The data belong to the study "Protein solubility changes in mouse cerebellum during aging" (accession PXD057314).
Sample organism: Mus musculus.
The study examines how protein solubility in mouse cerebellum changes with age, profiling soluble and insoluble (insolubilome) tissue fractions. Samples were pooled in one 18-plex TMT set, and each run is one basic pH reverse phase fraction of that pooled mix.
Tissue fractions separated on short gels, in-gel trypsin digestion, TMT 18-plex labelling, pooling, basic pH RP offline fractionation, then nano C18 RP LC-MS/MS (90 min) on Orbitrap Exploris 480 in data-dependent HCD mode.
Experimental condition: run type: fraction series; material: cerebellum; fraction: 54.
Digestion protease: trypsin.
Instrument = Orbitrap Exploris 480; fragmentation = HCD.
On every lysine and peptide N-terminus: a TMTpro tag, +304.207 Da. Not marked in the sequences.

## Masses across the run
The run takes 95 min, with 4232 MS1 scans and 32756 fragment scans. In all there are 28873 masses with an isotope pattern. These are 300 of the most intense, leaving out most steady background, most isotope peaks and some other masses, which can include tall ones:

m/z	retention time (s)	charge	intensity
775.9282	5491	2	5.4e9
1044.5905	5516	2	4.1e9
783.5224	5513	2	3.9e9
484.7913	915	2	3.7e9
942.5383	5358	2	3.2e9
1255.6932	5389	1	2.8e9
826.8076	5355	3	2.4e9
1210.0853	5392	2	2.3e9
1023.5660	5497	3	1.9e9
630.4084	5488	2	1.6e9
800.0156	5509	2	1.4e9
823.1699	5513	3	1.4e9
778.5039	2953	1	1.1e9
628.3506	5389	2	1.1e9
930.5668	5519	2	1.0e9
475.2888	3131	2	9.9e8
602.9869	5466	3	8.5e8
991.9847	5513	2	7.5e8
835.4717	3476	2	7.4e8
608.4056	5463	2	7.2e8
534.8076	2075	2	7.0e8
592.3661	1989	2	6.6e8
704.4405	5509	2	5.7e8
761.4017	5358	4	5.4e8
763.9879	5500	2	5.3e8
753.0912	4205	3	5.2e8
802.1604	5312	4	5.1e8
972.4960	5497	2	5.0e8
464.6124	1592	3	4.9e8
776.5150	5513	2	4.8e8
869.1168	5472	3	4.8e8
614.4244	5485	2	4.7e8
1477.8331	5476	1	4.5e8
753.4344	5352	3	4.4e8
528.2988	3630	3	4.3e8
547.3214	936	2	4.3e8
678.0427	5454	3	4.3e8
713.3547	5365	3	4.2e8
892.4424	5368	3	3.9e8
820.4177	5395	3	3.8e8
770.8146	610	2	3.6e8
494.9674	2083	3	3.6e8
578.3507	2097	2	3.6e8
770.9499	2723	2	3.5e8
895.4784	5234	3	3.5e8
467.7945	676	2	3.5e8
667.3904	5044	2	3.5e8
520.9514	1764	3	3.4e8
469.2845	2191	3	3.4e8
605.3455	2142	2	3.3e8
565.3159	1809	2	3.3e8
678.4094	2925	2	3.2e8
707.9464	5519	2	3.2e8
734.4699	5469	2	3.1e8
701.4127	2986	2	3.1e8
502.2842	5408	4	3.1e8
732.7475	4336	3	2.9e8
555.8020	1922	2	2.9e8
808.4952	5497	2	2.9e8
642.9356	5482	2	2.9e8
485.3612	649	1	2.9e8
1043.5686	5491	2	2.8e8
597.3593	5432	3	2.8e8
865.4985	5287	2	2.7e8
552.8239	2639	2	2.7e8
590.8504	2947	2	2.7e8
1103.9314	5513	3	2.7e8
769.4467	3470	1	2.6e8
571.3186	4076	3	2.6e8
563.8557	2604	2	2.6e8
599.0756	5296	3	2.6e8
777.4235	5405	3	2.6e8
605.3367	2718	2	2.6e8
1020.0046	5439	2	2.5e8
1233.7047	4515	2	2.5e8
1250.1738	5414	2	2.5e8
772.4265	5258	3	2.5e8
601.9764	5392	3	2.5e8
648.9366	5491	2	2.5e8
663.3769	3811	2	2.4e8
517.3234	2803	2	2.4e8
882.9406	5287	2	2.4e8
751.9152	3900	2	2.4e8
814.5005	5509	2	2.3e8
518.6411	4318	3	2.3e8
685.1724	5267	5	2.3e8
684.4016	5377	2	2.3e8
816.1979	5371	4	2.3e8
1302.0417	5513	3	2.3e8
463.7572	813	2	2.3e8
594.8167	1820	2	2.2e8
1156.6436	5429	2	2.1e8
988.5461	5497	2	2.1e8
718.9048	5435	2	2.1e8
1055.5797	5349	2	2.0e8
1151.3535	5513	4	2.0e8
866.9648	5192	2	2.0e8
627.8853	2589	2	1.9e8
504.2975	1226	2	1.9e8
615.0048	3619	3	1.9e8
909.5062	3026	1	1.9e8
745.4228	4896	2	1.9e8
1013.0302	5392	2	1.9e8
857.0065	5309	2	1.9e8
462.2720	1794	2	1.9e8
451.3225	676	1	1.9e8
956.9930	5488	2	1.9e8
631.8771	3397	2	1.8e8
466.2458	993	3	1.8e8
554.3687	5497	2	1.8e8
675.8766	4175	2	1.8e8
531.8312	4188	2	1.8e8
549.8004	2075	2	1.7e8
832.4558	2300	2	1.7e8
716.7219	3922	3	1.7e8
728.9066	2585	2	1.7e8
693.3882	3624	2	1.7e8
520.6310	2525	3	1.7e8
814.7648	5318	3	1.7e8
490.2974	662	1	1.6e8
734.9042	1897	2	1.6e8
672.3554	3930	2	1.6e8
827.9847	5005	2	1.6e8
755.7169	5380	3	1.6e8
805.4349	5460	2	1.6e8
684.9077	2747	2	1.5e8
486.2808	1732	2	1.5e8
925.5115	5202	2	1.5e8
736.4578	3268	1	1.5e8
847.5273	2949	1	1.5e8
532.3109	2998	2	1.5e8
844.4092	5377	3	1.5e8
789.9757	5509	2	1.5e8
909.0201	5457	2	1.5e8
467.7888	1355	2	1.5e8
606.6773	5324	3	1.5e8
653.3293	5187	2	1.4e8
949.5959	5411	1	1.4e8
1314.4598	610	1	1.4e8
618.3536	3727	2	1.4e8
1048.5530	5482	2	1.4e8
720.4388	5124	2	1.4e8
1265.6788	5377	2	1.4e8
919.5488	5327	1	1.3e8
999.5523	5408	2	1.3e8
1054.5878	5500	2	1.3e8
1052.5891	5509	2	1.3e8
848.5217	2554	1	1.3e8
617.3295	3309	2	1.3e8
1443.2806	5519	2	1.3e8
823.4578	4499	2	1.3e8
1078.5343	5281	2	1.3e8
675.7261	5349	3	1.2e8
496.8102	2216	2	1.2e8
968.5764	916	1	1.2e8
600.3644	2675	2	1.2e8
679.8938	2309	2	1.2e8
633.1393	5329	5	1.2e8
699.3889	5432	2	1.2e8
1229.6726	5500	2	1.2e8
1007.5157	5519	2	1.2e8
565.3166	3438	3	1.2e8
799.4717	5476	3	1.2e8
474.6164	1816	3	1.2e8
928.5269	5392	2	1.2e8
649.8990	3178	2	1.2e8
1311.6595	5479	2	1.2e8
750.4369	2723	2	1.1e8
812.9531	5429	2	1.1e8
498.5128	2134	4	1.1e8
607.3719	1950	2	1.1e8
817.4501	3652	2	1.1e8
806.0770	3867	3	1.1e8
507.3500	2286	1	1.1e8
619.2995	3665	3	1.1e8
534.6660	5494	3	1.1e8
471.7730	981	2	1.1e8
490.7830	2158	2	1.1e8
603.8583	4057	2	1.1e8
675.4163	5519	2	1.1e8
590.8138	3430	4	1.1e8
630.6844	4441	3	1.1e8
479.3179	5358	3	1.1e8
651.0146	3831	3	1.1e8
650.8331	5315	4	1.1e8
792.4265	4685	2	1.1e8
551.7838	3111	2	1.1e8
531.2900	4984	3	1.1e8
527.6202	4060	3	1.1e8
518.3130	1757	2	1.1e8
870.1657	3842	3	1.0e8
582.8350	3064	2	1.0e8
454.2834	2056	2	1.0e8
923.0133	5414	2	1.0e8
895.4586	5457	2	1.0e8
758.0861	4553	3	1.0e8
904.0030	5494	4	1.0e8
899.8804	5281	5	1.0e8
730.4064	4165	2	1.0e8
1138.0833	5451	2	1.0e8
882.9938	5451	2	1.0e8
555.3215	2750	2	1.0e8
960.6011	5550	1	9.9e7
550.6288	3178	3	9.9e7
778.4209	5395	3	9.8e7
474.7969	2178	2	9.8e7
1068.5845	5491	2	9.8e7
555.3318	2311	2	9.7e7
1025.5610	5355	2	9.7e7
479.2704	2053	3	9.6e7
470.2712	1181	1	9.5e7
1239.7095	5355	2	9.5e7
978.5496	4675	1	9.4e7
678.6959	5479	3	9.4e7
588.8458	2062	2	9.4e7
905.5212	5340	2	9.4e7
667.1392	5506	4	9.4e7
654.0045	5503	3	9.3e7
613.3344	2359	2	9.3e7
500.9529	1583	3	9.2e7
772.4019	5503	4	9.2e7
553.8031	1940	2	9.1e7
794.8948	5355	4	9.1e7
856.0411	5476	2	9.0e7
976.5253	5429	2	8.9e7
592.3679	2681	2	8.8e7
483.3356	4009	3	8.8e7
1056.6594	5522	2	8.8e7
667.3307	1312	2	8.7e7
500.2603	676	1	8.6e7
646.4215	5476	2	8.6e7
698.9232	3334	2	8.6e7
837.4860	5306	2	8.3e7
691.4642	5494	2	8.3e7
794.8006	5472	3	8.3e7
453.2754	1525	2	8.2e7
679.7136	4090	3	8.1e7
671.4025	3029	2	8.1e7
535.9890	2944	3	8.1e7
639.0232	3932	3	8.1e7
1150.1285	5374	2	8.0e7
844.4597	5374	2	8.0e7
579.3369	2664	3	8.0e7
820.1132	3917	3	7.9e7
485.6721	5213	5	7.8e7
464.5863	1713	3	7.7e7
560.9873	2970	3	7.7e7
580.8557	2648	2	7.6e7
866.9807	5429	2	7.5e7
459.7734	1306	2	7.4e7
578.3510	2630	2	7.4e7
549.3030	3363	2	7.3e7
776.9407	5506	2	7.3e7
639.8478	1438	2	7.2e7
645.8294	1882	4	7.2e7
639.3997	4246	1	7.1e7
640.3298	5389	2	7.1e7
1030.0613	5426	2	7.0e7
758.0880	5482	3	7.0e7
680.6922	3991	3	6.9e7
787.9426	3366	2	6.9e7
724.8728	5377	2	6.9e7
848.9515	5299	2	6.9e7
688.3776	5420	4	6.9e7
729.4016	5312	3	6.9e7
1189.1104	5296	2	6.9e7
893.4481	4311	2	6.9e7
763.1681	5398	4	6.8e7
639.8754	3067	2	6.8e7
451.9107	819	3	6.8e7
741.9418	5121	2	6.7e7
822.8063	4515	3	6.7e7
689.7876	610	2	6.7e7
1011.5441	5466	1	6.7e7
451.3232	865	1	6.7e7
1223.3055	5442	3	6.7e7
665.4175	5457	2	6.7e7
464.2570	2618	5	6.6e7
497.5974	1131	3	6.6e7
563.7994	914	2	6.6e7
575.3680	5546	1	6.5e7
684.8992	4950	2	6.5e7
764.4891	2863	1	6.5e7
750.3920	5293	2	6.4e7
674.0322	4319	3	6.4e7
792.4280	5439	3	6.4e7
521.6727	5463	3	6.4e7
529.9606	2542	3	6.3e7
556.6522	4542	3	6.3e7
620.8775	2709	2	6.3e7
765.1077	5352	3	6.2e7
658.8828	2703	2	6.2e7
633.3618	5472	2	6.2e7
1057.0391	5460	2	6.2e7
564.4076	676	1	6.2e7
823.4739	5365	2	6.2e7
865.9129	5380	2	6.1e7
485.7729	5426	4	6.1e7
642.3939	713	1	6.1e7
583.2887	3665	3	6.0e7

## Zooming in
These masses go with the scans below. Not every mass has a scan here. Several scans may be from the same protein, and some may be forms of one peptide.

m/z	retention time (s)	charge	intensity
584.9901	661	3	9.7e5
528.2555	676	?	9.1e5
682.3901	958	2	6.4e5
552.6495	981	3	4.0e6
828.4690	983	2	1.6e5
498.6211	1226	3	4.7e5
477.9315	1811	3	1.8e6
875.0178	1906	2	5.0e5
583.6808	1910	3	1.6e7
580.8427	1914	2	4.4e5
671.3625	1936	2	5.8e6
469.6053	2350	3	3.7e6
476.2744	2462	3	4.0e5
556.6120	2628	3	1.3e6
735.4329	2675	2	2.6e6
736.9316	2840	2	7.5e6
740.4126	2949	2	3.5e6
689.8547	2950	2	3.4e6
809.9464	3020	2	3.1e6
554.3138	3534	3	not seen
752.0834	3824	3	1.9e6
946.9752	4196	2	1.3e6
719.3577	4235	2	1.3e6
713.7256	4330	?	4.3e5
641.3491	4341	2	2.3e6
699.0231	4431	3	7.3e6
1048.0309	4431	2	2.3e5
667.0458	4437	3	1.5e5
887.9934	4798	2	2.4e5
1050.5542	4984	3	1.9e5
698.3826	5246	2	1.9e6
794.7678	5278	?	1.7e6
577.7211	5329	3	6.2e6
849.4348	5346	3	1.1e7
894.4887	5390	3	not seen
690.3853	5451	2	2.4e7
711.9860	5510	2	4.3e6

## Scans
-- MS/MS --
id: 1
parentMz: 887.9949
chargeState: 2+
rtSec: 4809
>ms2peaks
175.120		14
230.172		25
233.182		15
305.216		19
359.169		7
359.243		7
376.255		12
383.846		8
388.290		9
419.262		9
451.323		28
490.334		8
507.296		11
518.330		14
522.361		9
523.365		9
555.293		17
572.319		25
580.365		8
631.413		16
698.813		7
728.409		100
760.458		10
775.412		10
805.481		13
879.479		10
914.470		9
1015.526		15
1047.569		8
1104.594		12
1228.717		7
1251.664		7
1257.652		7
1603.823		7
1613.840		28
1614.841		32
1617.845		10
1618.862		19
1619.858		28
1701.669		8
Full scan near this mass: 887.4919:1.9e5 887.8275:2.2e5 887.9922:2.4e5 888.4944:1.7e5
Ranked matches:
* NVLETADGVPVNSR [0.99]
From: Disco-interacting protein 2 homolog A (Dip2a, Q8BWT5)
Marked peaks: 175.120 -> y1; 305.216 -> intact tag; 359.169 -> y3-NH3; 419.262 -> b1; 490.334 -> a2; 518.330 -> b2; 555.293 -> y5-NH3; 572.319 -> y5; 631.413 -> b3; 728.409 -> y7; 760.458 -> b4; 879.479 -> parent-NH3++; 914.470 -> y9; 1015.526 -> y10; 1047.569 -> b7; 1104.594 -> b8; 1257.652 -> y12

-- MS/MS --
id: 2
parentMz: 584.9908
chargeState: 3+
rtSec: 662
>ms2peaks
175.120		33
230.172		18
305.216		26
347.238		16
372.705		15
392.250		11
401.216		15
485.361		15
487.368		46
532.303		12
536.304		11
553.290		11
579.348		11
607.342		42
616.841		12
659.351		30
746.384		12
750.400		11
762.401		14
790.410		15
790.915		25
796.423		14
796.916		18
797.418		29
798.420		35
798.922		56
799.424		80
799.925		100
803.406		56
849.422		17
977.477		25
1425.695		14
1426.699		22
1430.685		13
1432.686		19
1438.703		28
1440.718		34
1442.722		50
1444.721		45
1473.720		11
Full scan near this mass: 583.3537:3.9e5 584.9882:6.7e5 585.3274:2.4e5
Ranked matches:
* SEEGSHKTNR [0.90]
From: Phosphatidylinositide phosphatase SAC2 (Inpp5f, Q8CDA1)
Marked peaks: 175.120 -> y1; 305.216 -> intact tag; 392.250 -> b1; 616.841 -> y8++

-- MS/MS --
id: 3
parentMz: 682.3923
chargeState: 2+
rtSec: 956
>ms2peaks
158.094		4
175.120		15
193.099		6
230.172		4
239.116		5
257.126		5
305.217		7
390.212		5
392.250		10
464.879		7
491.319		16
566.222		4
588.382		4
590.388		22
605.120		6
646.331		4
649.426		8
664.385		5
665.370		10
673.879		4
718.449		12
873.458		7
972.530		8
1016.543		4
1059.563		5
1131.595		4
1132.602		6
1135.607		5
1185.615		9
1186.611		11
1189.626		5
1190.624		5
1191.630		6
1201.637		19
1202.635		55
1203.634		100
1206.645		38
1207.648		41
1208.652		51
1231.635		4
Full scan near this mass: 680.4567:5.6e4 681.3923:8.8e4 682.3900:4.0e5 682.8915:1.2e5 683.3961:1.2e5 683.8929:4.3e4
Ranked matches:
* SVVQQQQSR [0.99]
From: E3 ubiquitin-protein ligase NRDP1 (Rnf41, Q8BH75)
Marked peaks: 158.094 -> y1-NH3; 175.120 -> y1; 305.217 -> intact tag; 390.212 -> y3; 392.250 -> b1; 491.319 -> b2; 590.388 -> b3; 646.331 -> y5; 673.879 -> parent-NH3++; 718.449 -> b4; 873.458 -> y7; 972.530 -> y8

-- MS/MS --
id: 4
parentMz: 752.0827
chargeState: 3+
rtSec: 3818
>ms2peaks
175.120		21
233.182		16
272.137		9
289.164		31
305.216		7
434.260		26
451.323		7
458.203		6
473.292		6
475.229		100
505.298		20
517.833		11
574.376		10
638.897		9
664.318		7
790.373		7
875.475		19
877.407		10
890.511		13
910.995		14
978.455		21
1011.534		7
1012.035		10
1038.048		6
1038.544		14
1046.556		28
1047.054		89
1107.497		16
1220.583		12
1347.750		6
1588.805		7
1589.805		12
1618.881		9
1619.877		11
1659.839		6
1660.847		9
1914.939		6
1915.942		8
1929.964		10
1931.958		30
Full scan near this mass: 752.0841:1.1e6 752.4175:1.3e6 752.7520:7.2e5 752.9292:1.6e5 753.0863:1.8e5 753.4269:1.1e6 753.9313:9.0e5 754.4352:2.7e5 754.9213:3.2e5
Ranked matches:
* EAPKIETSSLDGENR [0.99]
From: Nidogen-2 (Nid2, O88322)
Marked peaks: 175.120 -> y1; 272.137 -> y2-NH3; 289.164 -> y2; 305.216 -> intact tag; 434.260 -> b1; 458.203 -> y4-NH3; 475.229 -> y4; 505.298 -> b2; 517.833 -> b4++; 574.376 -> b5++; 638.897 -> b6++; 790.373 -> y7; 875.475 -> y13++; 877.407 -> y8; 890.511 -> b11++; 910.995 -> y14++; 978.455 -> y9; 1107.497 -> y10; 1220.583 -> y11

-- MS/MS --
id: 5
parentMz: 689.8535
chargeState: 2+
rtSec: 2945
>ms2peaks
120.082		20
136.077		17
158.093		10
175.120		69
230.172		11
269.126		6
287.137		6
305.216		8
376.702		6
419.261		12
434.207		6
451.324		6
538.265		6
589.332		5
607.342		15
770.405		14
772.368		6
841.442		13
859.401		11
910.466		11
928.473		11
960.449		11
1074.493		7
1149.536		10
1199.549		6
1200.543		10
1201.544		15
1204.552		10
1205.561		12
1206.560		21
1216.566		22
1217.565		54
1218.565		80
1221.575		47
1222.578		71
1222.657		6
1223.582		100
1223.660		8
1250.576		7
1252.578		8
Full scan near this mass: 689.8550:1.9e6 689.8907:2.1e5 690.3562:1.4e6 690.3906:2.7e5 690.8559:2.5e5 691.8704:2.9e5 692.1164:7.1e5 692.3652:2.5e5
Ranked matches:
* NTSYASFER [0.99]
From: Death-associated protein kinase 3 (Dapk3, O54784)
Marked peaks: 120.082 -> Imm-F; 136.077 -> Imm-Y; 158.093 -> y1-NH3; 175.120 -> y1; 287.137 -> y2-NH3; 305.216 -> intact tag; 419.261 -> b1; 434.207 -> y3-NH3; 538.265 -> y4; 589.332 -> b3-H2O; 607.342 -> b3; 770.405 -> b4; 772.368 -> y6; 841.442 -> b5; 859.401 -> y7; 910.466 -> b6-H2O; 928.473 -> b6; 960.449 -> y8

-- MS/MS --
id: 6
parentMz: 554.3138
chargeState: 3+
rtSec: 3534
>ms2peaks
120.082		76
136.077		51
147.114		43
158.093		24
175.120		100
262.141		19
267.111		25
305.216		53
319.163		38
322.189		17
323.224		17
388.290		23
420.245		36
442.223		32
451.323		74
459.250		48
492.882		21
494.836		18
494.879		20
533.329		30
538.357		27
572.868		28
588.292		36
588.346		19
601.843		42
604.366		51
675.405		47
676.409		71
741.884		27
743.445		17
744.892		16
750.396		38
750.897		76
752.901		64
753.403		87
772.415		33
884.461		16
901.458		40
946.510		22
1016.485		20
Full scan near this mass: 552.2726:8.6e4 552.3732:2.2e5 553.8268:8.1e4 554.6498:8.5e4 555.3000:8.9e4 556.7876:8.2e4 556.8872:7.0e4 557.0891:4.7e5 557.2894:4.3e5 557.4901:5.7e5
Ranked matches:
* AIRDEAIEHFR [0.99]
From: Complex I intermediate-associated protein 30, mitochondrial (Ndufaf1, Q9CWX2)
Marked peaks: 120.082 -> Imm-F; 158.093 -> y1-NH3; 175.120 -> y1; 305.216 -> intact tag; 322.189 -> y2; 323.224 -> b3++; 442.223 -> y3-NH3; 459.250 -> y3; 588.292 -> y4; 601.843 -> b8++; 743.445 -> b4-NH3; 772.415 -> y6; 901.458 -> y7; 1016.485 -> y8

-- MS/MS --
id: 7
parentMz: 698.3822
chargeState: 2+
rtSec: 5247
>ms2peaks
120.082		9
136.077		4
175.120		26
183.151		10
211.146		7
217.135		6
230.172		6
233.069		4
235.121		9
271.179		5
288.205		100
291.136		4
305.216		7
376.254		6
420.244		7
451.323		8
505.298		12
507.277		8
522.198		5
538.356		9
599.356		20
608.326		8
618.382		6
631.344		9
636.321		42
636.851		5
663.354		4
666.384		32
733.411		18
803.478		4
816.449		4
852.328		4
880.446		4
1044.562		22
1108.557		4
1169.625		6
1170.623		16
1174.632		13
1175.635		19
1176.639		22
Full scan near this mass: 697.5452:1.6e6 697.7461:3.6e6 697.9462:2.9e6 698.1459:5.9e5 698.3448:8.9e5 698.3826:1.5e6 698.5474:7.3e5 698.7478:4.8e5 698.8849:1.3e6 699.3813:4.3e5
Ranked matches:
* AEIDM[Oxidation]LDIR [0.99]
From: Annexin A4 (Anxa4, P97429)
Marked peaks: 175.120 -> y1; 271.179 -> y2-NH3; 288.205 -> y2; 305.216 -> intact tag; 376.254 -> b1; 505.298 -> b2; 599.356 -> y5-CH4SO; 618.382 -> b3; 663.354 -> y5; 666.384 -> parent-CH4SO++; 733.411 -> b4; 816.449 -> b5-CH4SO; 880.446 -> b5; 1044.562 -> b7-CH4SO; 1108.557 -> b7

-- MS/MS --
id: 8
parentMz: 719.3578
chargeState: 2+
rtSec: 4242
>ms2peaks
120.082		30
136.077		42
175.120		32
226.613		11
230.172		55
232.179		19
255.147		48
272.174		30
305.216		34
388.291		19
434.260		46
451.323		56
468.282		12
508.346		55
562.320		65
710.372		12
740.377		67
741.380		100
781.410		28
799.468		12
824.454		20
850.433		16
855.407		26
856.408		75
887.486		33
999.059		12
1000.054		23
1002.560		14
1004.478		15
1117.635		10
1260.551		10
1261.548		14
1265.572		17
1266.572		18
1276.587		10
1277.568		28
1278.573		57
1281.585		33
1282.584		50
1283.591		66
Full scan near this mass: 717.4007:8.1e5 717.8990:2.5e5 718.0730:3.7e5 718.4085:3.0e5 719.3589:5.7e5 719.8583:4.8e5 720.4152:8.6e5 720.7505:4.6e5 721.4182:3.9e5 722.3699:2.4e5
Ranked matches:
* YDDGTFYPR [0.99]
From: Phosphatidylinositol 3,4,5-trisphosphate-dependent Rac exchanger 2 protein (Prex2, Q3LAC4)
Marked peaks: 120.082 -> Imm-F; 136.077 -> Imm-Y; 175.120 -> y1; 255.147 -> y2-NH3; 272.174 -> y2; 305.216 -> intact tag; 468.282 -> b1; 740.377 -> y6; 855.407 -> y7; 856.408 -> b5

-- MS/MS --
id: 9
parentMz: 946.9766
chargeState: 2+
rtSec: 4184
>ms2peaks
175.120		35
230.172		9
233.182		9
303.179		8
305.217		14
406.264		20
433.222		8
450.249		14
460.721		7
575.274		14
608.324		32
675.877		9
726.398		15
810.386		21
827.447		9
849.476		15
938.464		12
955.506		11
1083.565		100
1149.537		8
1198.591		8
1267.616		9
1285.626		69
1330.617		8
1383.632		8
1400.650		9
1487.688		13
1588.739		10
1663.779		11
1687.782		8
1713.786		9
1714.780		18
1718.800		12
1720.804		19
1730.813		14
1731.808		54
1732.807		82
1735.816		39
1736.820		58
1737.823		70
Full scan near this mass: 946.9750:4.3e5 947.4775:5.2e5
Ranked matches:
* TSDSDQQTYLFQR [0.99]
From: Optineurin (Optn, Q8K3K8)
Marked peaks: 175.120 -> y1; 303.179 -> y2; 305.217 -> intact tag; 406.264 -> b1; 433.222 -> y3-NH3; 450.249 -> y3; 608.324 -> b3; 726.398 -> y5; 810.386 -> b5; 827.447 -> y6; 938.464 -> parent-NH3++; 955.506 -> y7; 1083.565 -> y8; 1149.537 -> b8-H2O; 1198.591 -> y9; 1267.616 -> y10-H2O; 1285.626 -> y10; 1330.617 -> b9; 1383.632 -> y11-NH3; 1400.650 -> y11; 1487.688 -> y12

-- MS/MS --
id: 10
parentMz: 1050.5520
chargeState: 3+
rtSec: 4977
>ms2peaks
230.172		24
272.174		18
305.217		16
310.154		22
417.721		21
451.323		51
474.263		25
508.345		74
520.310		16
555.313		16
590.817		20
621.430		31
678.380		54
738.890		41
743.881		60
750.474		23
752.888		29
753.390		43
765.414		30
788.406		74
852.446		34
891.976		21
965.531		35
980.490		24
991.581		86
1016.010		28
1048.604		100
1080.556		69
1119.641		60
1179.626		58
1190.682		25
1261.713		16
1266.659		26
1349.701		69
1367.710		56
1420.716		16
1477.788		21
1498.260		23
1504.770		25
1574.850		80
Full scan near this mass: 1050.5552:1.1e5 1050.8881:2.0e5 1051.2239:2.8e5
Ranked matches:
* SQSASSIDVSTHAPSEAAAGPGSELGK [0.99]
From: Phosphatidylinositide phosphatase SAC2 (Inpp5f, Q8CDA1)
Marked peaks: 305.217 -> intact tag; 310.154 -> internal-THA; 451.323 -> y1; 508.345 -> y2; 520.310 -> b2; 621.430 -> y3; 678.380 -> b4; 743.881 -> b12-H2O++; 750.474 -> y4; 752.888 -> b12++; 753.390 -> b12++ M+1; 765.414 -> b5; 788.406 -> b13++; 852.446 -> b6; 891.976 -> y16++; 965.531 -> b7; 980.490 -> b17++; 991.581 -> y7; 1016.010 -> b18++; 1048.604 -> y8; 1080.556 -> b8; 1119.641 -> y9; 1179.626 -> b9; 1190.682 -> y10; 1261.713 -> y11; 1266.659 -> b10; 1349.701 -> b11-H2O; 1367.710 -> b11; 1477.788 -> y13; 1504.770 -> b12; 1574.850 -> y14

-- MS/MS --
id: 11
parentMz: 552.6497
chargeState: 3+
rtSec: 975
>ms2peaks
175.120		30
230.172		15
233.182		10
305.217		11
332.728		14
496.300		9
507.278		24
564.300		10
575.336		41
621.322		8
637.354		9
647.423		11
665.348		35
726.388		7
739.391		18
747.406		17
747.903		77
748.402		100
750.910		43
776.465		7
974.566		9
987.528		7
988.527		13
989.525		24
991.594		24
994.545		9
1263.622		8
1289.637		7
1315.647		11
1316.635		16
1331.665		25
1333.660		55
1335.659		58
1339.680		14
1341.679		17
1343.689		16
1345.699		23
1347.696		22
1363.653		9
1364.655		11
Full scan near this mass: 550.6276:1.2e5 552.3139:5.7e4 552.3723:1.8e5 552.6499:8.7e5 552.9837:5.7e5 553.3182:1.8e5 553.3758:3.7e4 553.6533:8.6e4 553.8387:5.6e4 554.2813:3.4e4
Ranked matches:
* SDGTPTEGKR [0.99]
From: THO complex subunit 5 homolog (Thoc5, Q8BKT7)
Marked peaks: 175.120 -> y1; 305.217 -> intact tag; 332.728 -> y3++; 496.300 -> y6++; 507.278 -> b2; 564.300 -> b3; 575.336 -> y8++; 637.354 -> a4; 647.423 -> y3-NH3; 665.348 -> b4; 776.465 -> y4-NH3; 974.566 -> y6-NH3; 991.594 -> y6

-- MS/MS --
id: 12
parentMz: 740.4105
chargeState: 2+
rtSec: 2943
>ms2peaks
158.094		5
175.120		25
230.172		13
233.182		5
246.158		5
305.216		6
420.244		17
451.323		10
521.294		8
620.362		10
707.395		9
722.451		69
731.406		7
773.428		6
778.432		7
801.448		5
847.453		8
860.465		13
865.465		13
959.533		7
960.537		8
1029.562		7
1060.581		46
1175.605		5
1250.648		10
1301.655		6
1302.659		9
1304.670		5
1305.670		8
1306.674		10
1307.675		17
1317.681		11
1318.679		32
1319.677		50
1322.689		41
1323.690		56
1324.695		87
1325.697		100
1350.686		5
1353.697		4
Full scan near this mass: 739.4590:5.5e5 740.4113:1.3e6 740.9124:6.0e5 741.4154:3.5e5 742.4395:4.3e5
Ranked matches:
* DTVSASLQQAR [0.99]
From: Vacuolar fusion protein MON1 homolog A (Mon1a, Q6PDG8)
Marked peaks: 158.094 -> y1-NH3; 175.120 -> y1; 246.158 -> y2; 305.216 -> intact tag; 420.244 -> b1; 521.294 -> b2; 620.362 -> b3; 707.395 -> b4; 731.406 -> parent-H2O++; 773.428 -> y7; 778.432 -> b5; 847.453 -> b6-H2O; 860.465 -> y8; 865.465 -> b6; 959.533 -> y9; 960.537 -> b7-H2O; 1060.581 -> y10

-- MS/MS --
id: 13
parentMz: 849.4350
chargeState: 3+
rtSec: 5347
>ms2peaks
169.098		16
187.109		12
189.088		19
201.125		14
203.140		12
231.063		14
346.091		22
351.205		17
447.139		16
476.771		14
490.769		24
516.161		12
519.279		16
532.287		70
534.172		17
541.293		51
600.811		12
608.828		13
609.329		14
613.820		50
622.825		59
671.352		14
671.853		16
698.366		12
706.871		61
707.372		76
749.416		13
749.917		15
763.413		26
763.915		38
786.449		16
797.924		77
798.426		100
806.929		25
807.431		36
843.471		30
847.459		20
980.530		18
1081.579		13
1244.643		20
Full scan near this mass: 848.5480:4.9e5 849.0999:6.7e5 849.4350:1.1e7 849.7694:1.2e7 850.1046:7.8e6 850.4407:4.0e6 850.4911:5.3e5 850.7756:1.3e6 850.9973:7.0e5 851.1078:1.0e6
Ranked matches:
* HSASVGHTYPAISVVSTDDDLA [0.90]
From: Very low-density lipoprotein receptor (Vldlr, P98156)
Marked peaks: 169.098 -> internal-PA; 187.109 -> internal-SV; 189.088 -> internal-ST; 201.125 -> internal-IS; 203.140 -> y2; 231.063 -> internal-DD; 346.091 -> internal-DDD; 447.139 -> internal-TDDD; 490.769 -> b7++; 532.287 -> b8-H2O++; 541.293 -> b8++; 613.820 -> b9-H2O++; 622.825 -> b9++; 671.352 -> b10++; 671.853 -> b10++ M+1; 706.871 -> b11++; 707.372 -> b11++ M+1; 763.413 -> b12++; 763.915 -> b12++ M+1; 786.449 -> b5; 797.924 -> b13-H2O++; 798.426 -> b13-H2O++ M+1; 806.929 -> b13++; 807.431 -> b13++ M+1; 843.471 -> b6; 847.459 -> b14-H2O++; 980.530 -> b7; 1081.579 -> b8; 1244.643 -> b9

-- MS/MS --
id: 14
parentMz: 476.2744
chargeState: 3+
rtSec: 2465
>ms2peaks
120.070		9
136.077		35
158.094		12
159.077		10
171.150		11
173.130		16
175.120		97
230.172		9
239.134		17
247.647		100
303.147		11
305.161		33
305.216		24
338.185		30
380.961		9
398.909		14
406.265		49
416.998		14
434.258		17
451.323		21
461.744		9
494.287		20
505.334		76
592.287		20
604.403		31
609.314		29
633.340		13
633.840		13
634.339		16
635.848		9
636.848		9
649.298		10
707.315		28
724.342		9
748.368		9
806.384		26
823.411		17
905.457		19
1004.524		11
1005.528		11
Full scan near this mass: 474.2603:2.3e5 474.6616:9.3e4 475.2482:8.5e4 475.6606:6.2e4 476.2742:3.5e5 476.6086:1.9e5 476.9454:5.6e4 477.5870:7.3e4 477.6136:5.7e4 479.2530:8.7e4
Ranked matches:
* TVVVDDYRR [0.99]
From: WD repeat-containing protein 55 (Wdr55, Q9CX97)
Marked peaks: 136.077 -> Imm-Y; 158.094 -> y1-NH3; 175.120 -> y1; 239.134 -> y3-NH3++; 247.647 -> y3++; 305.161 -> y4++; 305.216 -> intact tag; 406.265 -> b1; 461.744 -> y7++; 494.287 -> y3; 505.334 -> b2; 592.287 -> y4-NH3; 604.403 -> b3; 609.314 -> y4; 707.315 -> y5-NH3; 724.342 -> y5; 806.384 -> y6-NH3; 823.411 -> y6; 905.457 -> y7-NH3; 1004.524 -> y8-NH3; 1005.528 -> y8-NH3 M+1

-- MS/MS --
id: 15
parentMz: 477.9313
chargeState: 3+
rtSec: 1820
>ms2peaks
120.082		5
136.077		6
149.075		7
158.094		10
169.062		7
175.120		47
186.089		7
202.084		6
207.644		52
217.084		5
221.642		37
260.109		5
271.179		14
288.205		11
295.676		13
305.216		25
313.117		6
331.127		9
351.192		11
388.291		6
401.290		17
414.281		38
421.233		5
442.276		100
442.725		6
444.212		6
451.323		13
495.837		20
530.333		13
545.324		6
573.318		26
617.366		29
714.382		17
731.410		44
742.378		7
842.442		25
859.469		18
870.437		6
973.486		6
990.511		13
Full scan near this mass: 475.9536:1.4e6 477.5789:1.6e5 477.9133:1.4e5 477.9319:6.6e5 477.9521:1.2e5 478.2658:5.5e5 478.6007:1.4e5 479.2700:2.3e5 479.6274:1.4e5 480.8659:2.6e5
Ranked matches:
* HMQNSEIIR [0.99]
From: Cohesin subunit SA-2 (Stag2, O35638)
Marked peaks: 158.094 -> y1-NH3; 175.120 -> y1; 202.084 -> internal-NS; 217.084 -> internal-SE; 221.642 -> b1++; 260.109 -> internal-MQ; 271.179 -> y2-NH3; 288.205 -> y2; 305.216 -> intact tag; 313.117 -> internal-NSE-H2O; 331.127 -> internal-NSE; 351.192 -> b3++; 401.290 -> y3; 414.281 -> a1; 421.233 -> y7-H2O++; 442.276 -> b1; 442.725 -> b5-H2O++; 444.212 -> internal-NSEI; 530.333 -> y4; 545.324 -> a2; 573.318 -> b2; 617.366 -> y5; 714.382 -> y6-NH3; 731.410 -> y6; 842.442 -> y7-NH3; 859.469 -> y7; 973.486 -> y8-NH3; 990.511 -> y8

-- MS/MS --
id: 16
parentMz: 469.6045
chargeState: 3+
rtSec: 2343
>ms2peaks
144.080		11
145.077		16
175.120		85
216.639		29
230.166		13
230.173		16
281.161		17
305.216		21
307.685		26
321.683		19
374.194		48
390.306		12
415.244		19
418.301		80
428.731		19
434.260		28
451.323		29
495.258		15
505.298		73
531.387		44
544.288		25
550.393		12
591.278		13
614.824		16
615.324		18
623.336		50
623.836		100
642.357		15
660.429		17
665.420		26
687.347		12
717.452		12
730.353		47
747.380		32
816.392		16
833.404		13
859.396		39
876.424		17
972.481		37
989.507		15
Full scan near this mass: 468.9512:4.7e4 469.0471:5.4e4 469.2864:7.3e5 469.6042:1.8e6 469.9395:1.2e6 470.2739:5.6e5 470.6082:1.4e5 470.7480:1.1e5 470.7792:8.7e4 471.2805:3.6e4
Ranked matches:
* LLEDAERTR [0.50]
* LELDAERTR [0.25]
* LIETGERER [0.05]
Marked peaks (top candidate): 175.120 -> y1; 216.639 -> y3++; 281.161 -> y4++; 305.216 -> intact tag; 374.194 -> y6++; 390.306 -> a1; 415.244 -> y3-NH3; 418.301 -> b1; 495.258 -> y8++; 531.387 -> b2; 544.288 -> y4-NH3; 615.324 -> y5-NH3; 660.429 -> b3; 730.353 -> y6-NH3; 747.380 -> y6; 859.396 -> y7-NH3; 876.424 -> y7; 972.481 -> y8-NH3; 989.507 -> y8

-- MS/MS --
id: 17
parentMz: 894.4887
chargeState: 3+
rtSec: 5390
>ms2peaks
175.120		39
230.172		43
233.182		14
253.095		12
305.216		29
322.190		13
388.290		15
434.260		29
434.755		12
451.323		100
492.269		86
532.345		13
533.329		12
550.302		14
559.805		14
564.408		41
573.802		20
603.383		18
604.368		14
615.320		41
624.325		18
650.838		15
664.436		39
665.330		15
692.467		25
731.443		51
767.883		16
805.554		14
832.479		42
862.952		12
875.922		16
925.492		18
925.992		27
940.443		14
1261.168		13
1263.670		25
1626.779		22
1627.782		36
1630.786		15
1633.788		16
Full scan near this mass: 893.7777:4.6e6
Ranked matches:
* EVALDAPSPDRTPEVSFDK [0.90]
From: Complex I intermediate-associated protein 30, mitochondrial (Ndufaf1, Q9CWX2)
Marked peaks: 305.216 -> intact tag; 434.260 -> b1; 451.323 -> y1; 533.329 -> b2; 604.368 -> b3; 832.479 -> b5; 925.492 -> y14++; 925.992 -> y14++ M+1
Further peaks fit a co-eluting peptide: VQAQHDYTATDTDELQLK (3+), giving 532.345 -> b2; 564.408 -> y2; 603.383 -> b3; 692.467 -> y3; 731.443 -> b4; 805.554 -> y4

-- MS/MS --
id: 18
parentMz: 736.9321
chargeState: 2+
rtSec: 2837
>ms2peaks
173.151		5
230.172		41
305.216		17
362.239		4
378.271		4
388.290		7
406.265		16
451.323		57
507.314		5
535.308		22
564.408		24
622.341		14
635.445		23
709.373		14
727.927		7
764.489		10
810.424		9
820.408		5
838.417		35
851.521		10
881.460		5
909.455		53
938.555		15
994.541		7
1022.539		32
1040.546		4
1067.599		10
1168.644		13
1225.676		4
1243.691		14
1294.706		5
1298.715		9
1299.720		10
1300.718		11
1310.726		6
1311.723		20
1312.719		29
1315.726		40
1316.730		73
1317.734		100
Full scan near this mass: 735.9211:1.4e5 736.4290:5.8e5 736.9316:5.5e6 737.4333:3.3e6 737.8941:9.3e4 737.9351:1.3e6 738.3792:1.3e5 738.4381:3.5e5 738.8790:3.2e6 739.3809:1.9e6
Ranked matches:
* TESSEALK [0.99]
From: Microtubule-associated protein 1A (Map1a, Q9QYR6)
Marked peaks: 305.216 -> intact tag; 378.271 -> a1; 406.265 -> b1; 451.323 -> y1; 507.314 -> a2; 535.308 -> b2; 564.408 -> y2; 622.341 -> b3; 635.445 -> y3; 709.373 -> b4; 727.927 -> parent-H2O++; 764.489 -> y4; 810.424 -> a5; 820.408 -> b5-H2O; 838.417 -> b5; 851.521 -> y5; 881.460 -> a6; 909.455 -> b6; 938.555 -> y6; 994.541 -> a7; 1022.539 -> b7; 1067.599 -> y7

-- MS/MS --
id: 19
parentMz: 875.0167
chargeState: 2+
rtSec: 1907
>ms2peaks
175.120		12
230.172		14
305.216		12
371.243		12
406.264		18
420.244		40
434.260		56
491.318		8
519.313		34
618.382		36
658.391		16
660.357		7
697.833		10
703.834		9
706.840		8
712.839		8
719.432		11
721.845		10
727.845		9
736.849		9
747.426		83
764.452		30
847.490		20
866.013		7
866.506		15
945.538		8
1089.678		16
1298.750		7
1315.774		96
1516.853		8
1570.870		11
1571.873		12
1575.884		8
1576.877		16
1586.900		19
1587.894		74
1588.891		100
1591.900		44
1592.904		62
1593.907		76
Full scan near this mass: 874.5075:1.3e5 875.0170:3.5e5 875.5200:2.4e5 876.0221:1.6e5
Ranked matches:
* EPEASQKPVR [0.90]
From: Protein 4.1 (Epb41, P48193)
Marked peaks: 175.120 -> y1; 305.216 -> intact tag; 371.243 -> y3; 406.264 -> a1; 434.260 -> b1; 658.391 -> y9++; 660.357 -> b3; 866.013 -> parent-H2O++; 866.506 -> parent-NH3++; 945.538 -> internal-PEASQK; 1089.678 -> y7; 1298.750 -> y9-NH3; 1315.774 -> y9

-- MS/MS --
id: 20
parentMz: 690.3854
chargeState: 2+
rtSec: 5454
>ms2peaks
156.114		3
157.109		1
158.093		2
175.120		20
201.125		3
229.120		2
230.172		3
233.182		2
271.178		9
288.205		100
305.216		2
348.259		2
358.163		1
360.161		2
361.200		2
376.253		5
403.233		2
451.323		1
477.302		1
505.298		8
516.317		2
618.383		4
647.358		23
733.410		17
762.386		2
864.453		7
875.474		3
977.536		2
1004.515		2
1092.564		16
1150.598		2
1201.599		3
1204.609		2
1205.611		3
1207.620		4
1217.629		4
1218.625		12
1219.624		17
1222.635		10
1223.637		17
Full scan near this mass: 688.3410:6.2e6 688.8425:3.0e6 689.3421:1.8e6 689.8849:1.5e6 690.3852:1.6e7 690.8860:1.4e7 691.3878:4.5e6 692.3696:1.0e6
Relative to scan 7, this peptide measures about 15.99 Da lighter. Shared peaks include that scan's b1, b2, b3, b4, y1 and y2. Shifted by that mass: scan 7's b5 to 864.453, b7 to 1092.564, y5 to 647.358.
Ranked matches:
* AEIDMLDIR [0.99]
From: Annexin A4 (Anxa4, P97429)
Marked peaks: 157.109 -> y1-H2O; 158.093 -> y1-NH3; 175.120 -> y1; 201.125 -> internal-ID-CO; 229.120 -> internal-ID; 271.178 -> y2-NH3; 288.205 -> y2; 305.216 -> intact tag; 348.259 -> a1; 358.163 -> internal-EID; 360.161 -> internal-IDM; 376.253 -> b1; 403.233 -> y3; 477.302 -> a2; 505.298 -> b2; 516.317 -> y4; 618.383 -> b3; 647.358 -> y5; 733.410 -> b4; 762.386 -> y6; 864.453 -> b5; 875.474 -> y7; 977.536 -> b6; 1004.515 -> y8; 1092.564 -> b7

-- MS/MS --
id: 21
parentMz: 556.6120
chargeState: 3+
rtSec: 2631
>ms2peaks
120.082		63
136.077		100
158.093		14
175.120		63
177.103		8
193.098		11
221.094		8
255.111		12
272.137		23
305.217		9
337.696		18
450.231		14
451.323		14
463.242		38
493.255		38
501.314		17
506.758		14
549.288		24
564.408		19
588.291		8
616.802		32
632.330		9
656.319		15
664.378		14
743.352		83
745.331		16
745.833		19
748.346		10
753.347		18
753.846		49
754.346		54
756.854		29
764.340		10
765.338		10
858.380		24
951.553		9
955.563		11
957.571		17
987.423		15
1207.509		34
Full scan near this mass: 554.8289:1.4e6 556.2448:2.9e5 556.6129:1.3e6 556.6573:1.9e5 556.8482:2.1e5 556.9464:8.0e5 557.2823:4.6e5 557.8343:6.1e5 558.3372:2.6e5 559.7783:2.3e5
Ranked matches:
* RGYEDSYGFNR [0.99]
From: Pleckstrin homology domain-containing family A member 7 (Plekha7, Q3UIL6)
Marked peaks: 120.082 -> Imm-F; 136.077 -> Imm-Y; 158.093 -> y1-NH3; 175.120 -> y1; 193.098 -> internal-GY-CO; 221.094 -> internal-GY; 272.137 -> y2-NH3; 305.217 -> intact tag; 463.242 -> b5++; 493.255 -> y4; 501.314 -> b2-NH3; 506.758 -> b6++; 588.291 -> b7++; 616.802 -> b8++; 656.319 -> y5; 664.378 -> b3-NH3; 743.352 -> y6; 858.380 -> y7; 987.423 -> y8; 1207.509 -> y10

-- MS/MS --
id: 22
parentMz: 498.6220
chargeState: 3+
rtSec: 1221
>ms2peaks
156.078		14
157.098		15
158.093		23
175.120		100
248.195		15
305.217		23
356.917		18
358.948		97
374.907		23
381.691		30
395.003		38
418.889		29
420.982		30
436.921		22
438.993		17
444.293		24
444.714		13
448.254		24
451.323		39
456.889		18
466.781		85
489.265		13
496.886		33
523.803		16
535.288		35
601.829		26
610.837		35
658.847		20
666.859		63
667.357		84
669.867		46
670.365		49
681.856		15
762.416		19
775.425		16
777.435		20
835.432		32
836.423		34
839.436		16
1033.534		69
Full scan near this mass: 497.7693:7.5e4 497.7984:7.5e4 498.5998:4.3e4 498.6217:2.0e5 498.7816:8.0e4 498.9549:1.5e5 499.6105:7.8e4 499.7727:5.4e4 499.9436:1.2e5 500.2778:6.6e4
Ranked matches:
* RPSSNLSSSVR [0.99]
From: G patch domain-containing protein 2 (Gpatch2, Q7TQC7)
Marked peaks: 158.093 -> y1-NH3; 175.120 -> y1; 305.217 -> intact tag; 448.254 -> y4; 523.803 -> b7++; 535.288 -> y5; 601.829 -> b9-H2O++; 610.837 -> b9++; 762.416 -> y7; 1033.534 -> y10

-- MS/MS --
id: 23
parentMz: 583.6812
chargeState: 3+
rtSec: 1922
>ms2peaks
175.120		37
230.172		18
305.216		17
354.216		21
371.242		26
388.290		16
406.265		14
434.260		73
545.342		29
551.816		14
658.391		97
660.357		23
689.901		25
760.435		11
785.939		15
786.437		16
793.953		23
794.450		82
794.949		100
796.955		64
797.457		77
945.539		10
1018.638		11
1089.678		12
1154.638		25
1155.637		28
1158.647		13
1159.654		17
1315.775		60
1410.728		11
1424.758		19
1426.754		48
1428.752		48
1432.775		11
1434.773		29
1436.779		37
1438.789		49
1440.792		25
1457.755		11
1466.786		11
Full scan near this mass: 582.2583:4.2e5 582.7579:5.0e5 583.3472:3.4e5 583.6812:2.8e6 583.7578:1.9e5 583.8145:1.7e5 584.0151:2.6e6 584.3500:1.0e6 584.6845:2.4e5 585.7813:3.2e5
The same neutral mass as scan 19, in a different charge state and at about the same time. The peaks in common include scan 19's b1, b3, y1, y3, y7, y9 and y9++.
Ranked matches:
* EPEASQKPVR [0.99]
From: Protein 4.1 (Epb41, P48193)
Marked peaks: 175.120 -> y1; 305.216 -> intact tag; 354.216 -> y3-NH3; 371.242 -> y3; 406.265 -> a1; 434.260 -> b1; 545.342 -> y7++; 658.391 -> y9++; 660.357 -> b3; 689.901 -> b7++; 945.539 -> internal-PEASQK; 1018.638 -> y6; 1089.678 -> y7; 1315.775 -> y9

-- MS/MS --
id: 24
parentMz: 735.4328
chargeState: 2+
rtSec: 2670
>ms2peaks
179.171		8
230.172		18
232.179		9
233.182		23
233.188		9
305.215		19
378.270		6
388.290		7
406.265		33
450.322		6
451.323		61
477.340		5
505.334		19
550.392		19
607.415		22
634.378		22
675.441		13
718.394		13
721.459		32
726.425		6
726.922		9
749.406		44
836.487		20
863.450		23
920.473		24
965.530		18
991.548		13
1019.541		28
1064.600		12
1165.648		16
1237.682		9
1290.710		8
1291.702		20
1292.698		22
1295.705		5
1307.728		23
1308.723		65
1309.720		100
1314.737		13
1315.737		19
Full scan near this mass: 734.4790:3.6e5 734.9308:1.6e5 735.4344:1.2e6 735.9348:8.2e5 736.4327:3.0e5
Ranked matches:
* TVEDNGVK [0.99]
From: Friend virus susceptibility protein 1 (Fv1, P70213)
Marked peaks: 305.215 -> intact tag; 378.270 -> a1; 406.265 -> b1; 451.323 -> y1; 477.340 -> a2; 505.334 -> b2; 550.392 -> y2; 607.415 -> y3; 634.378 -> b3; 721.459 -> y4; 726.425 -> parent-H2O++; 726.922 -> parent-NH3++; 749.406 -> b4; 836.487 -> y5; 863.450 -> b5; 920.473 -> b6; 965.530 -> y6; 991.548 -> a7; 1019.541 -> b7; 1064.600 -> y7

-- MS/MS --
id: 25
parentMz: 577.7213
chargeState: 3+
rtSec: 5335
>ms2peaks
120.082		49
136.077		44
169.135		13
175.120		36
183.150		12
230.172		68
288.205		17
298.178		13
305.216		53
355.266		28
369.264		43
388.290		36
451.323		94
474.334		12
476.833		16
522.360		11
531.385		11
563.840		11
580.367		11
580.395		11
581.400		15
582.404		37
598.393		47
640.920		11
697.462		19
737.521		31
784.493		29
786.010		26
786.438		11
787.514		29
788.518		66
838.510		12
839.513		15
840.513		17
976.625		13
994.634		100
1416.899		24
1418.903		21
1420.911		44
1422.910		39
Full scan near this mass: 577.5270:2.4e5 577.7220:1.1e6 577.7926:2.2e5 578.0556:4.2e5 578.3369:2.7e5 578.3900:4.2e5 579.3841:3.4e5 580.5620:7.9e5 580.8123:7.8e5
Ranked matches:
* KPLSVFK [0.99]
From: Motile sperm domain-containing protein 2 (Mospd2, Q9CWP6)
Marked peaks: 120.082 -> Imm-F; 298.178 -> internal-PLS; 305.216 -> intact tag; 369.264 -> b1++; 451.323 -> y1; 474.334 -> b3++; 598.393 -> y2; 640.920 -> b6++; 697.462 -> y3; 737.521 -> b1; 784.493 -> y4; 976.625 -> y6-H2O; 994.634 -> y6

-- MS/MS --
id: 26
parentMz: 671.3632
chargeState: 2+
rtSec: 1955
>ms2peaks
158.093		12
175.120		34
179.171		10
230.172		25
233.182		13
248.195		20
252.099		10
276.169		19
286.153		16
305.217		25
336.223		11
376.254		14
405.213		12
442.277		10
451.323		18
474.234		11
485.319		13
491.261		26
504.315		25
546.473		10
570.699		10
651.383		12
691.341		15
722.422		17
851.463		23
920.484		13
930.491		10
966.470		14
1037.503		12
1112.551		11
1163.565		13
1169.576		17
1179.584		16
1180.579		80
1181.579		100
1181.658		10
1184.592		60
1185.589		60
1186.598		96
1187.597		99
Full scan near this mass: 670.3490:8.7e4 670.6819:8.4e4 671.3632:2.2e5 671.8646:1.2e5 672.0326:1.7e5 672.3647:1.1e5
Ranked matches:
* AQFAESTQR [0.99]
From: E3 UFM1-protein ligase 1 (Ufl1, Q8CCJ3)
Marked peaks: 158.093 -> y1-NH3; 175.120 -> y1; 286.153 -> y2-NH3; 305.217 -> intact tag; 376.254 -> b1; 474.234 -> y4-NH3; 491.261 -> y4; 504.315 -> b2; 651.383 -> b3; 691.341 -> y6; 722.422 -> b4; 851.463 -> b5; 920.484 -> b6-H2O; 966.470 -> y8

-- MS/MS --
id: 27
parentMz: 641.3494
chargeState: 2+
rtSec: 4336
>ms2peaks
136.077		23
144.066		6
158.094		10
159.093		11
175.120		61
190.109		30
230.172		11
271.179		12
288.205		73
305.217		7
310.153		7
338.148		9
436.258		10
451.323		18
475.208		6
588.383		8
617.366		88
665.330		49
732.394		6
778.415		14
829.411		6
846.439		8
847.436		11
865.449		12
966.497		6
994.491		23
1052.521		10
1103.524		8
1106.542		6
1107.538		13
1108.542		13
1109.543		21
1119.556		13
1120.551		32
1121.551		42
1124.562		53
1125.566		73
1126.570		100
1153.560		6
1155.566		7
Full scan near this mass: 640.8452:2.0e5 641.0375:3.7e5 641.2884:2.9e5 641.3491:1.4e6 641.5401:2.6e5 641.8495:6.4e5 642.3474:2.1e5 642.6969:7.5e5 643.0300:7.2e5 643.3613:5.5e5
Ranked matches:
* MNDLSEIR [0.99]
From: Phosphatidylinositide phosphatase SAC2 (Inpp5f, Q8CDA1)
Marked peaks: 158.094 -> y1-NH3; 175.120 -> y1; 271.179 -> y2-NH3; 288.205 -> y2; 305.217 -> intact tag; 436.258 -> b1; 617.366 -> y5; 665.330 -> b3; 732.394 -> y6; 778.415 -> b4; 829.411 -> y7-NH3; 846.439 -> y7; 847.436 -> b5-H2O; 865.449 -> b5; 966.497 -> a6; 994.491 -> b6

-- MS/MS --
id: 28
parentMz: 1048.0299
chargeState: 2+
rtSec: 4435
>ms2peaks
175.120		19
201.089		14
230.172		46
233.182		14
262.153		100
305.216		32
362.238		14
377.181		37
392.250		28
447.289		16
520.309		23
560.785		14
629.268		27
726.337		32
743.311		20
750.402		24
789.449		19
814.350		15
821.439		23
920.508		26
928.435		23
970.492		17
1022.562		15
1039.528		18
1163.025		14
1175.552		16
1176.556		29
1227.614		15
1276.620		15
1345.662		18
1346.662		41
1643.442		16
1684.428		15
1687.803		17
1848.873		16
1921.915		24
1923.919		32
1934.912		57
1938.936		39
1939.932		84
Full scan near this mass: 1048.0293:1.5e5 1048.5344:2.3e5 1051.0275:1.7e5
Ranked matches:
* SQTEAVTFLANHDDSR [0.99]
From: Polymerase delta-interacting protein 2 (Poldip2, Q91VA6)
Marked peaks: 175.120 -> y1; 262.153 -> y2; 305.216 -> intact tag; 377.181 -> y3; 392.250 -> b1; 520.309 -> b2; 629.268 -> y5; 743.311 -> y6; 750.402 -> b4; 814.350 -> y7; 821.439 -> b5; 920.508 -> b6; 1175.552 -> y10; 1345.662 -> y12

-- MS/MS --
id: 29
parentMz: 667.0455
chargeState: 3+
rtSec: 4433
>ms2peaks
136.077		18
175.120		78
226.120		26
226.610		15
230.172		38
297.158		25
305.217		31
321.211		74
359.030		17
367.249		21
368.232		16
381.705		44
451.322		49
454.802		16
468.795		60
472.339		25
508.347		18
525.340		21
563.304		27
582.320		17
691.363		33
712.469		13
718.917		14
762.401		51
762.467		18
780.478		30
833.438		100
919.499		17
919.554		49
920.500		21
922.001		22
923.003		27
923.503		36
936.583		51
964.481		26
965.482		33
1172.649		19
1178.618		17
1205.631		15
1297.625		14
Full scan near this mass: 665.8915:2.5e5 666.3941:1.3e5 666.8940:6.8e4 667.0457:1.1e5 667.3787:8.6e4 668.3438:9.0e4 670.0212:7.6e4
Ranked matches:
* EEQAAMVPQAVPLRR [0.99]
From: Palmitoyltransferase ZDHHC12 (Zdhhc12, Q8VC90)
Marked peaks: 175.120 -> y1; 297.158 -> internal-PQA; 305.217 -> intact tag; 367.249 -> internal-PLR; 468.795 -> y8++; 563.304 -> b2; 691.363 -> b3; 718.917 -> y13++; 762.401 -> b4; 833.438 -> b5; 919.554 -> y8-NH3; 936.583 -> y8; 964.481 -> b6

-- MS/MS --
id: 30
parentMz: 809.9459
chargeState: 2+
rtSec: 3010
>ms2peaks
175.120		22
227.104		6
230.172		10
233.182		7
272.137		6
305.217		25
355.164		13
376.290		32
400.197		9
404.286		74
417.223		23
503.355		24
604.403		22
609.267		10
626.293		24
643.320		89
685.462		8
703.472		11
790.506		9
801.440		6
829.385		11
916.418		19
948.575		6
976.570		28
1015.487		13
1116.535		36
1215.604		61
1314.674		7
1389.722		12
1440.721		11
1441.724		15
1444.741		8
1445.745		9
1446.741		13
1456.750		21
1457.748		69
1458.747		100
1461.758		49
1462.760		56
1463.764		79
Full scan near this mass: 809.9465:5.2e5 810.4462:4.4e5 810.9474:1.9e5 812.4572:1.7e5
Ranked matches:
* VVTVSGEPEQNR [0.99]
From: RNA-binding protein Nova-1 (Nova1, Q9JKN6)
Marked peaks: 175.120 -> y1; 227.104 -> internal-EP; 272.137 -> y2-NH3; 305.217 -> intact tag; 355.164 -> internal-PEQ; 376.290 -> a1; 400.197 -> y3-NH3; 404.286 -> b1; 417.223 -> y3; 503.355 -> b2; 604.403 -> b3; 626.293 -> y5-NH3; 643.320 -> y5; 685.462 -> b4-H2O; 703.472 -> b4; 790.506 -> b5; 829.385 -> y7; 916.418 -> y8; 948.575 -> a7; 976.570 -> b7; 1015.487 -> y9; 1116.535 -> y10; 1215.604 -> y11

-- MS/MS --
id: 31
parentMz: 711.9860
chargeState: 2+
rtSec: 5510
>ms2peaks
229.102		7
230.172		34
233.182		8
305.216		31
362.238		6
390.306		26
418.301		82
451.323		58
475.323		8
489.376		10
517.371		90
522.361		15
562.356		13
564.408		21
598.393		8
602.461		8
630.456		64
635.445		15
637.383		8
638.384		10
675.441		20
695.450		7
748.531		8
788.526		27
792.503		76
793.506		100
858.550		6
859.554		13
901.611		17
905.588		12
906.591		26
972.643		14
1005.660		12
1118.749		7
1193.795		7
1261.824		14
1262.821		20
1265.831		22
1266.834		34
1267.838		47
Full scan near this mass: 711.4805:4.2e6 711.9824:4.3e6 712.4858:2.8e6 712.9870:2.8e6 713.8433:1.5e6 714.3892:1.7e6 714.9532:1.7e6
Ranked matches:
* GLSLLLAK [0.99]
From: MAP7 domain-containing protein 2 (Map7d2, A2AG50)
Marked peaks: 305.216 -> intact tag; 362.238 -> b1; 451.323 -> y1; 475.323 -> b2; 522.361 -> y2; 562.356 -> b3; 635.445 -> y3; 675.441 -> b4; 748.531 -> y4; 788.526 -> b5; 901.611 -> b6; 972.643 -> b7

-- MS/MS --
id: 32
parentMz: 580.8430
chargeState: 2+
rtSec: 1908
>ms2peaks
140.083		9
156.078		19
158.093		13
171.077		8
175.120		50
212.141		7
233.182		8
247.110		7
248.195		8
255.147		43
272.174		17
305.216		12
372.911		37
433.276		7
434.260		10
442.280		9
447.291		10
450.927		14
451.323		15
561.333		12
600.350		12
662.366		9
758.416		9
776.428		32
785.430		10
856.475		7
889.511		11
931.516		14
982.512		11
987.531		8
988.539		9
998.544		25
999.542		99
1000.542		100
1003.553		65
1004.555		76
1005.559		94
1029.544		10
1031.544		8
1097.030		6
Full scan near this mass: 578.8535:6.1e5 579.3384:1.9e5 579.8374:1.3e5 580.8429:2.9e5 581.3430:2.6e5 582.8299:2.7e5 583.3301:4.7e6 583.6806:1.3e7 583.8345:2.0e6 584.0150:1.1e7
Ranked matches:
* AANASGLPR [0.99]
From: SH3 domain-binding protein 4 (Sh3bp4, Q921I6)
Marked peaks: 158.093 -> y1-NH3; 175.120 -> y1; 255.147 -> y2-NH3; 272.174 -> y2; 305.216 -> intact tag; 442.280 -> y4; 447.291 -> b2; 561.333 -> b3; 600.350 -> y6; 758.416 -> b6-H2O; 776.428 -> b6; 785.430 -> y8; 889.511 -> b7

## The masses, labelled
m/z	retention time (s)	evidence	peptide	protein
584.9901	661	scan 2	SEEGSHKTNR	Inpp5f
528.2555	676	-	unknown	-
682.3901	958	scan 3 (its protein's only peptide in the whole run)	SVVQQQQSR	Rnf41 (rests on one peptide)
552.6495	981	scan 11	SDGTPTEGKR	Thoc5
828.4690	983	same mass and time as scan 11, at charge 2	SDGTPTEGKR	Thoc5
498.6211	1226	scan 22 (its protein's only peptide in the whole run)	RPSSNLSSSVR	Gpatch2 (rests on one peptide)
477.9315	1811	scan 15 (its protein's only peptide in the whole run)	HMQNSEIIR	Stag2 (rests on one peptide)
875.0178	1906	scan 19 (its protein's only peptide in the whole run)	EPEASQKPVR	Epb41 (rests on one peptide)
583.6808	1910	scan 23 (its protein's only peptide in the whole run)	EPEASQKPVR	Epb41 (rests on one peptide)
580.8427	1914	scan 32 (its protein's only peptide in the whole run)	AANASGLPR	Sh3bp4 (rests on one peptide)
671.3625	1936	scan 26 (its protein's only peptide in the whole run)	AQFAESTQR	Ufl1 (rests on one peptide)
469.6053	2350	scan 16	LLEDAERTR (only a guess)	-
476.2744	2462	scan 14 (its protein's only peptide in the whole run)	TVVVDDYRR	Wdr55 (rests on one peptide)
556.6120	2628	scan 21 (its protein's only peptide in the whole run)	RGYEDSYGFNR	Plekha7 (rests on one peptide)
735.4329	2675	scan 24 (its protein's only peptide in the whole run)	TVEDNGVK	Fv1 (rests on one peptide)
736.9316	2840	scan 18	TESSEALK	Map1a
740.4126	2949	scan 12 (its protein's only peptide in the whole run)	DTVSASLQQAR	Mon1a (rests on one peptide)
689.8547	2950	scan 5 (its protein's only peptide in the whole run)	NTSYASFER	Dapk3 (rests on one peptide)
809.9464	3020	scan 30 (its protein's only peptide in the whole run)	VVTVSGEPEQNR	Nova1 (rests on one peptide)
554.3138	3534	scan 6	AIRDEAIEHFR	Ndufaf1
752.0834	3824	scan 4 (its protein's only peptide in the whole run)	EAPKIETSSLDGENR	Nid2 (rests on one peptide)
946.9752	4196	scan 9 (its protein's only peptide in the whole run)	TSDSDQQTYLFQR	Optn (rests on one peptide)
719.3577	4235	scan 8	YDDGTFYPR	Prex2
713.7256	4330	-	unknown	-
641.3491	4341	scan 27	MNDLSEIR	Inpp5f
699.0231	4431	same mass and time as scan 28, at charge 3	SQTEAVTFLANHDDSR	Poldip2
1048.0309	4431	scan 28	SQTEAVTFLANHDDSR	Poldip2
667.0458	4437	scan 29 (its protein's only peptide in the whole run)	EEQAAMVPQAVPLRR	Zdhhc12 (rests on one peptide)
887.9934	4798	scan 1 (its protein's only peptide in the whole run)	NVLETADGVPVNSR	Dip2a (rests on one peptide)
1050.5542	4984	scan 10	SQSASSIDVSTHAPSEAAAGPGSELGK	Inpp5f
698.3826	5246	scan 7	AEIDM[Oxidation]LDIR	Anxa4
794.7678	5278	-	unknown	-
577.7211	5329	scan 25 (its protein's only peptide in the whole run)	KPLSVFK	Mospd2 (rests on one peptide)
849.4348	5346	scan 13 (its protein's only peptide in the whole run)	HSASVGHTYPAISVVSTDDDLA	Vldlr (rests on one peptide)
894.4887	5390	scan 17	EVALDAPSPDRTPEVSFDK	Ndufaf1
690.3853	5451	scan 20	AEIDMLDIR	Anxa4
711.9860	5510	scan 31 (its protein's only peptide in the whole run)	GLSLLLAK	Map7d2 (rests on one peptide)

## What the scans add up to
- Scans 2, 10 and 27: 3 peptides of Phosphatidylinositide phosphatase SAC2 (Inpp5f, Q8CDA1). These scans cover residues 906-932, 972-979 and 985-994 of its 1132 residues.
- Scans 6 and 17: 2 peptides of Complex I intermediate-associated protein 30, mitochondrial (Ndufaf1, Q9CWX2). These scans cover residues 67-96 of its 328 residues.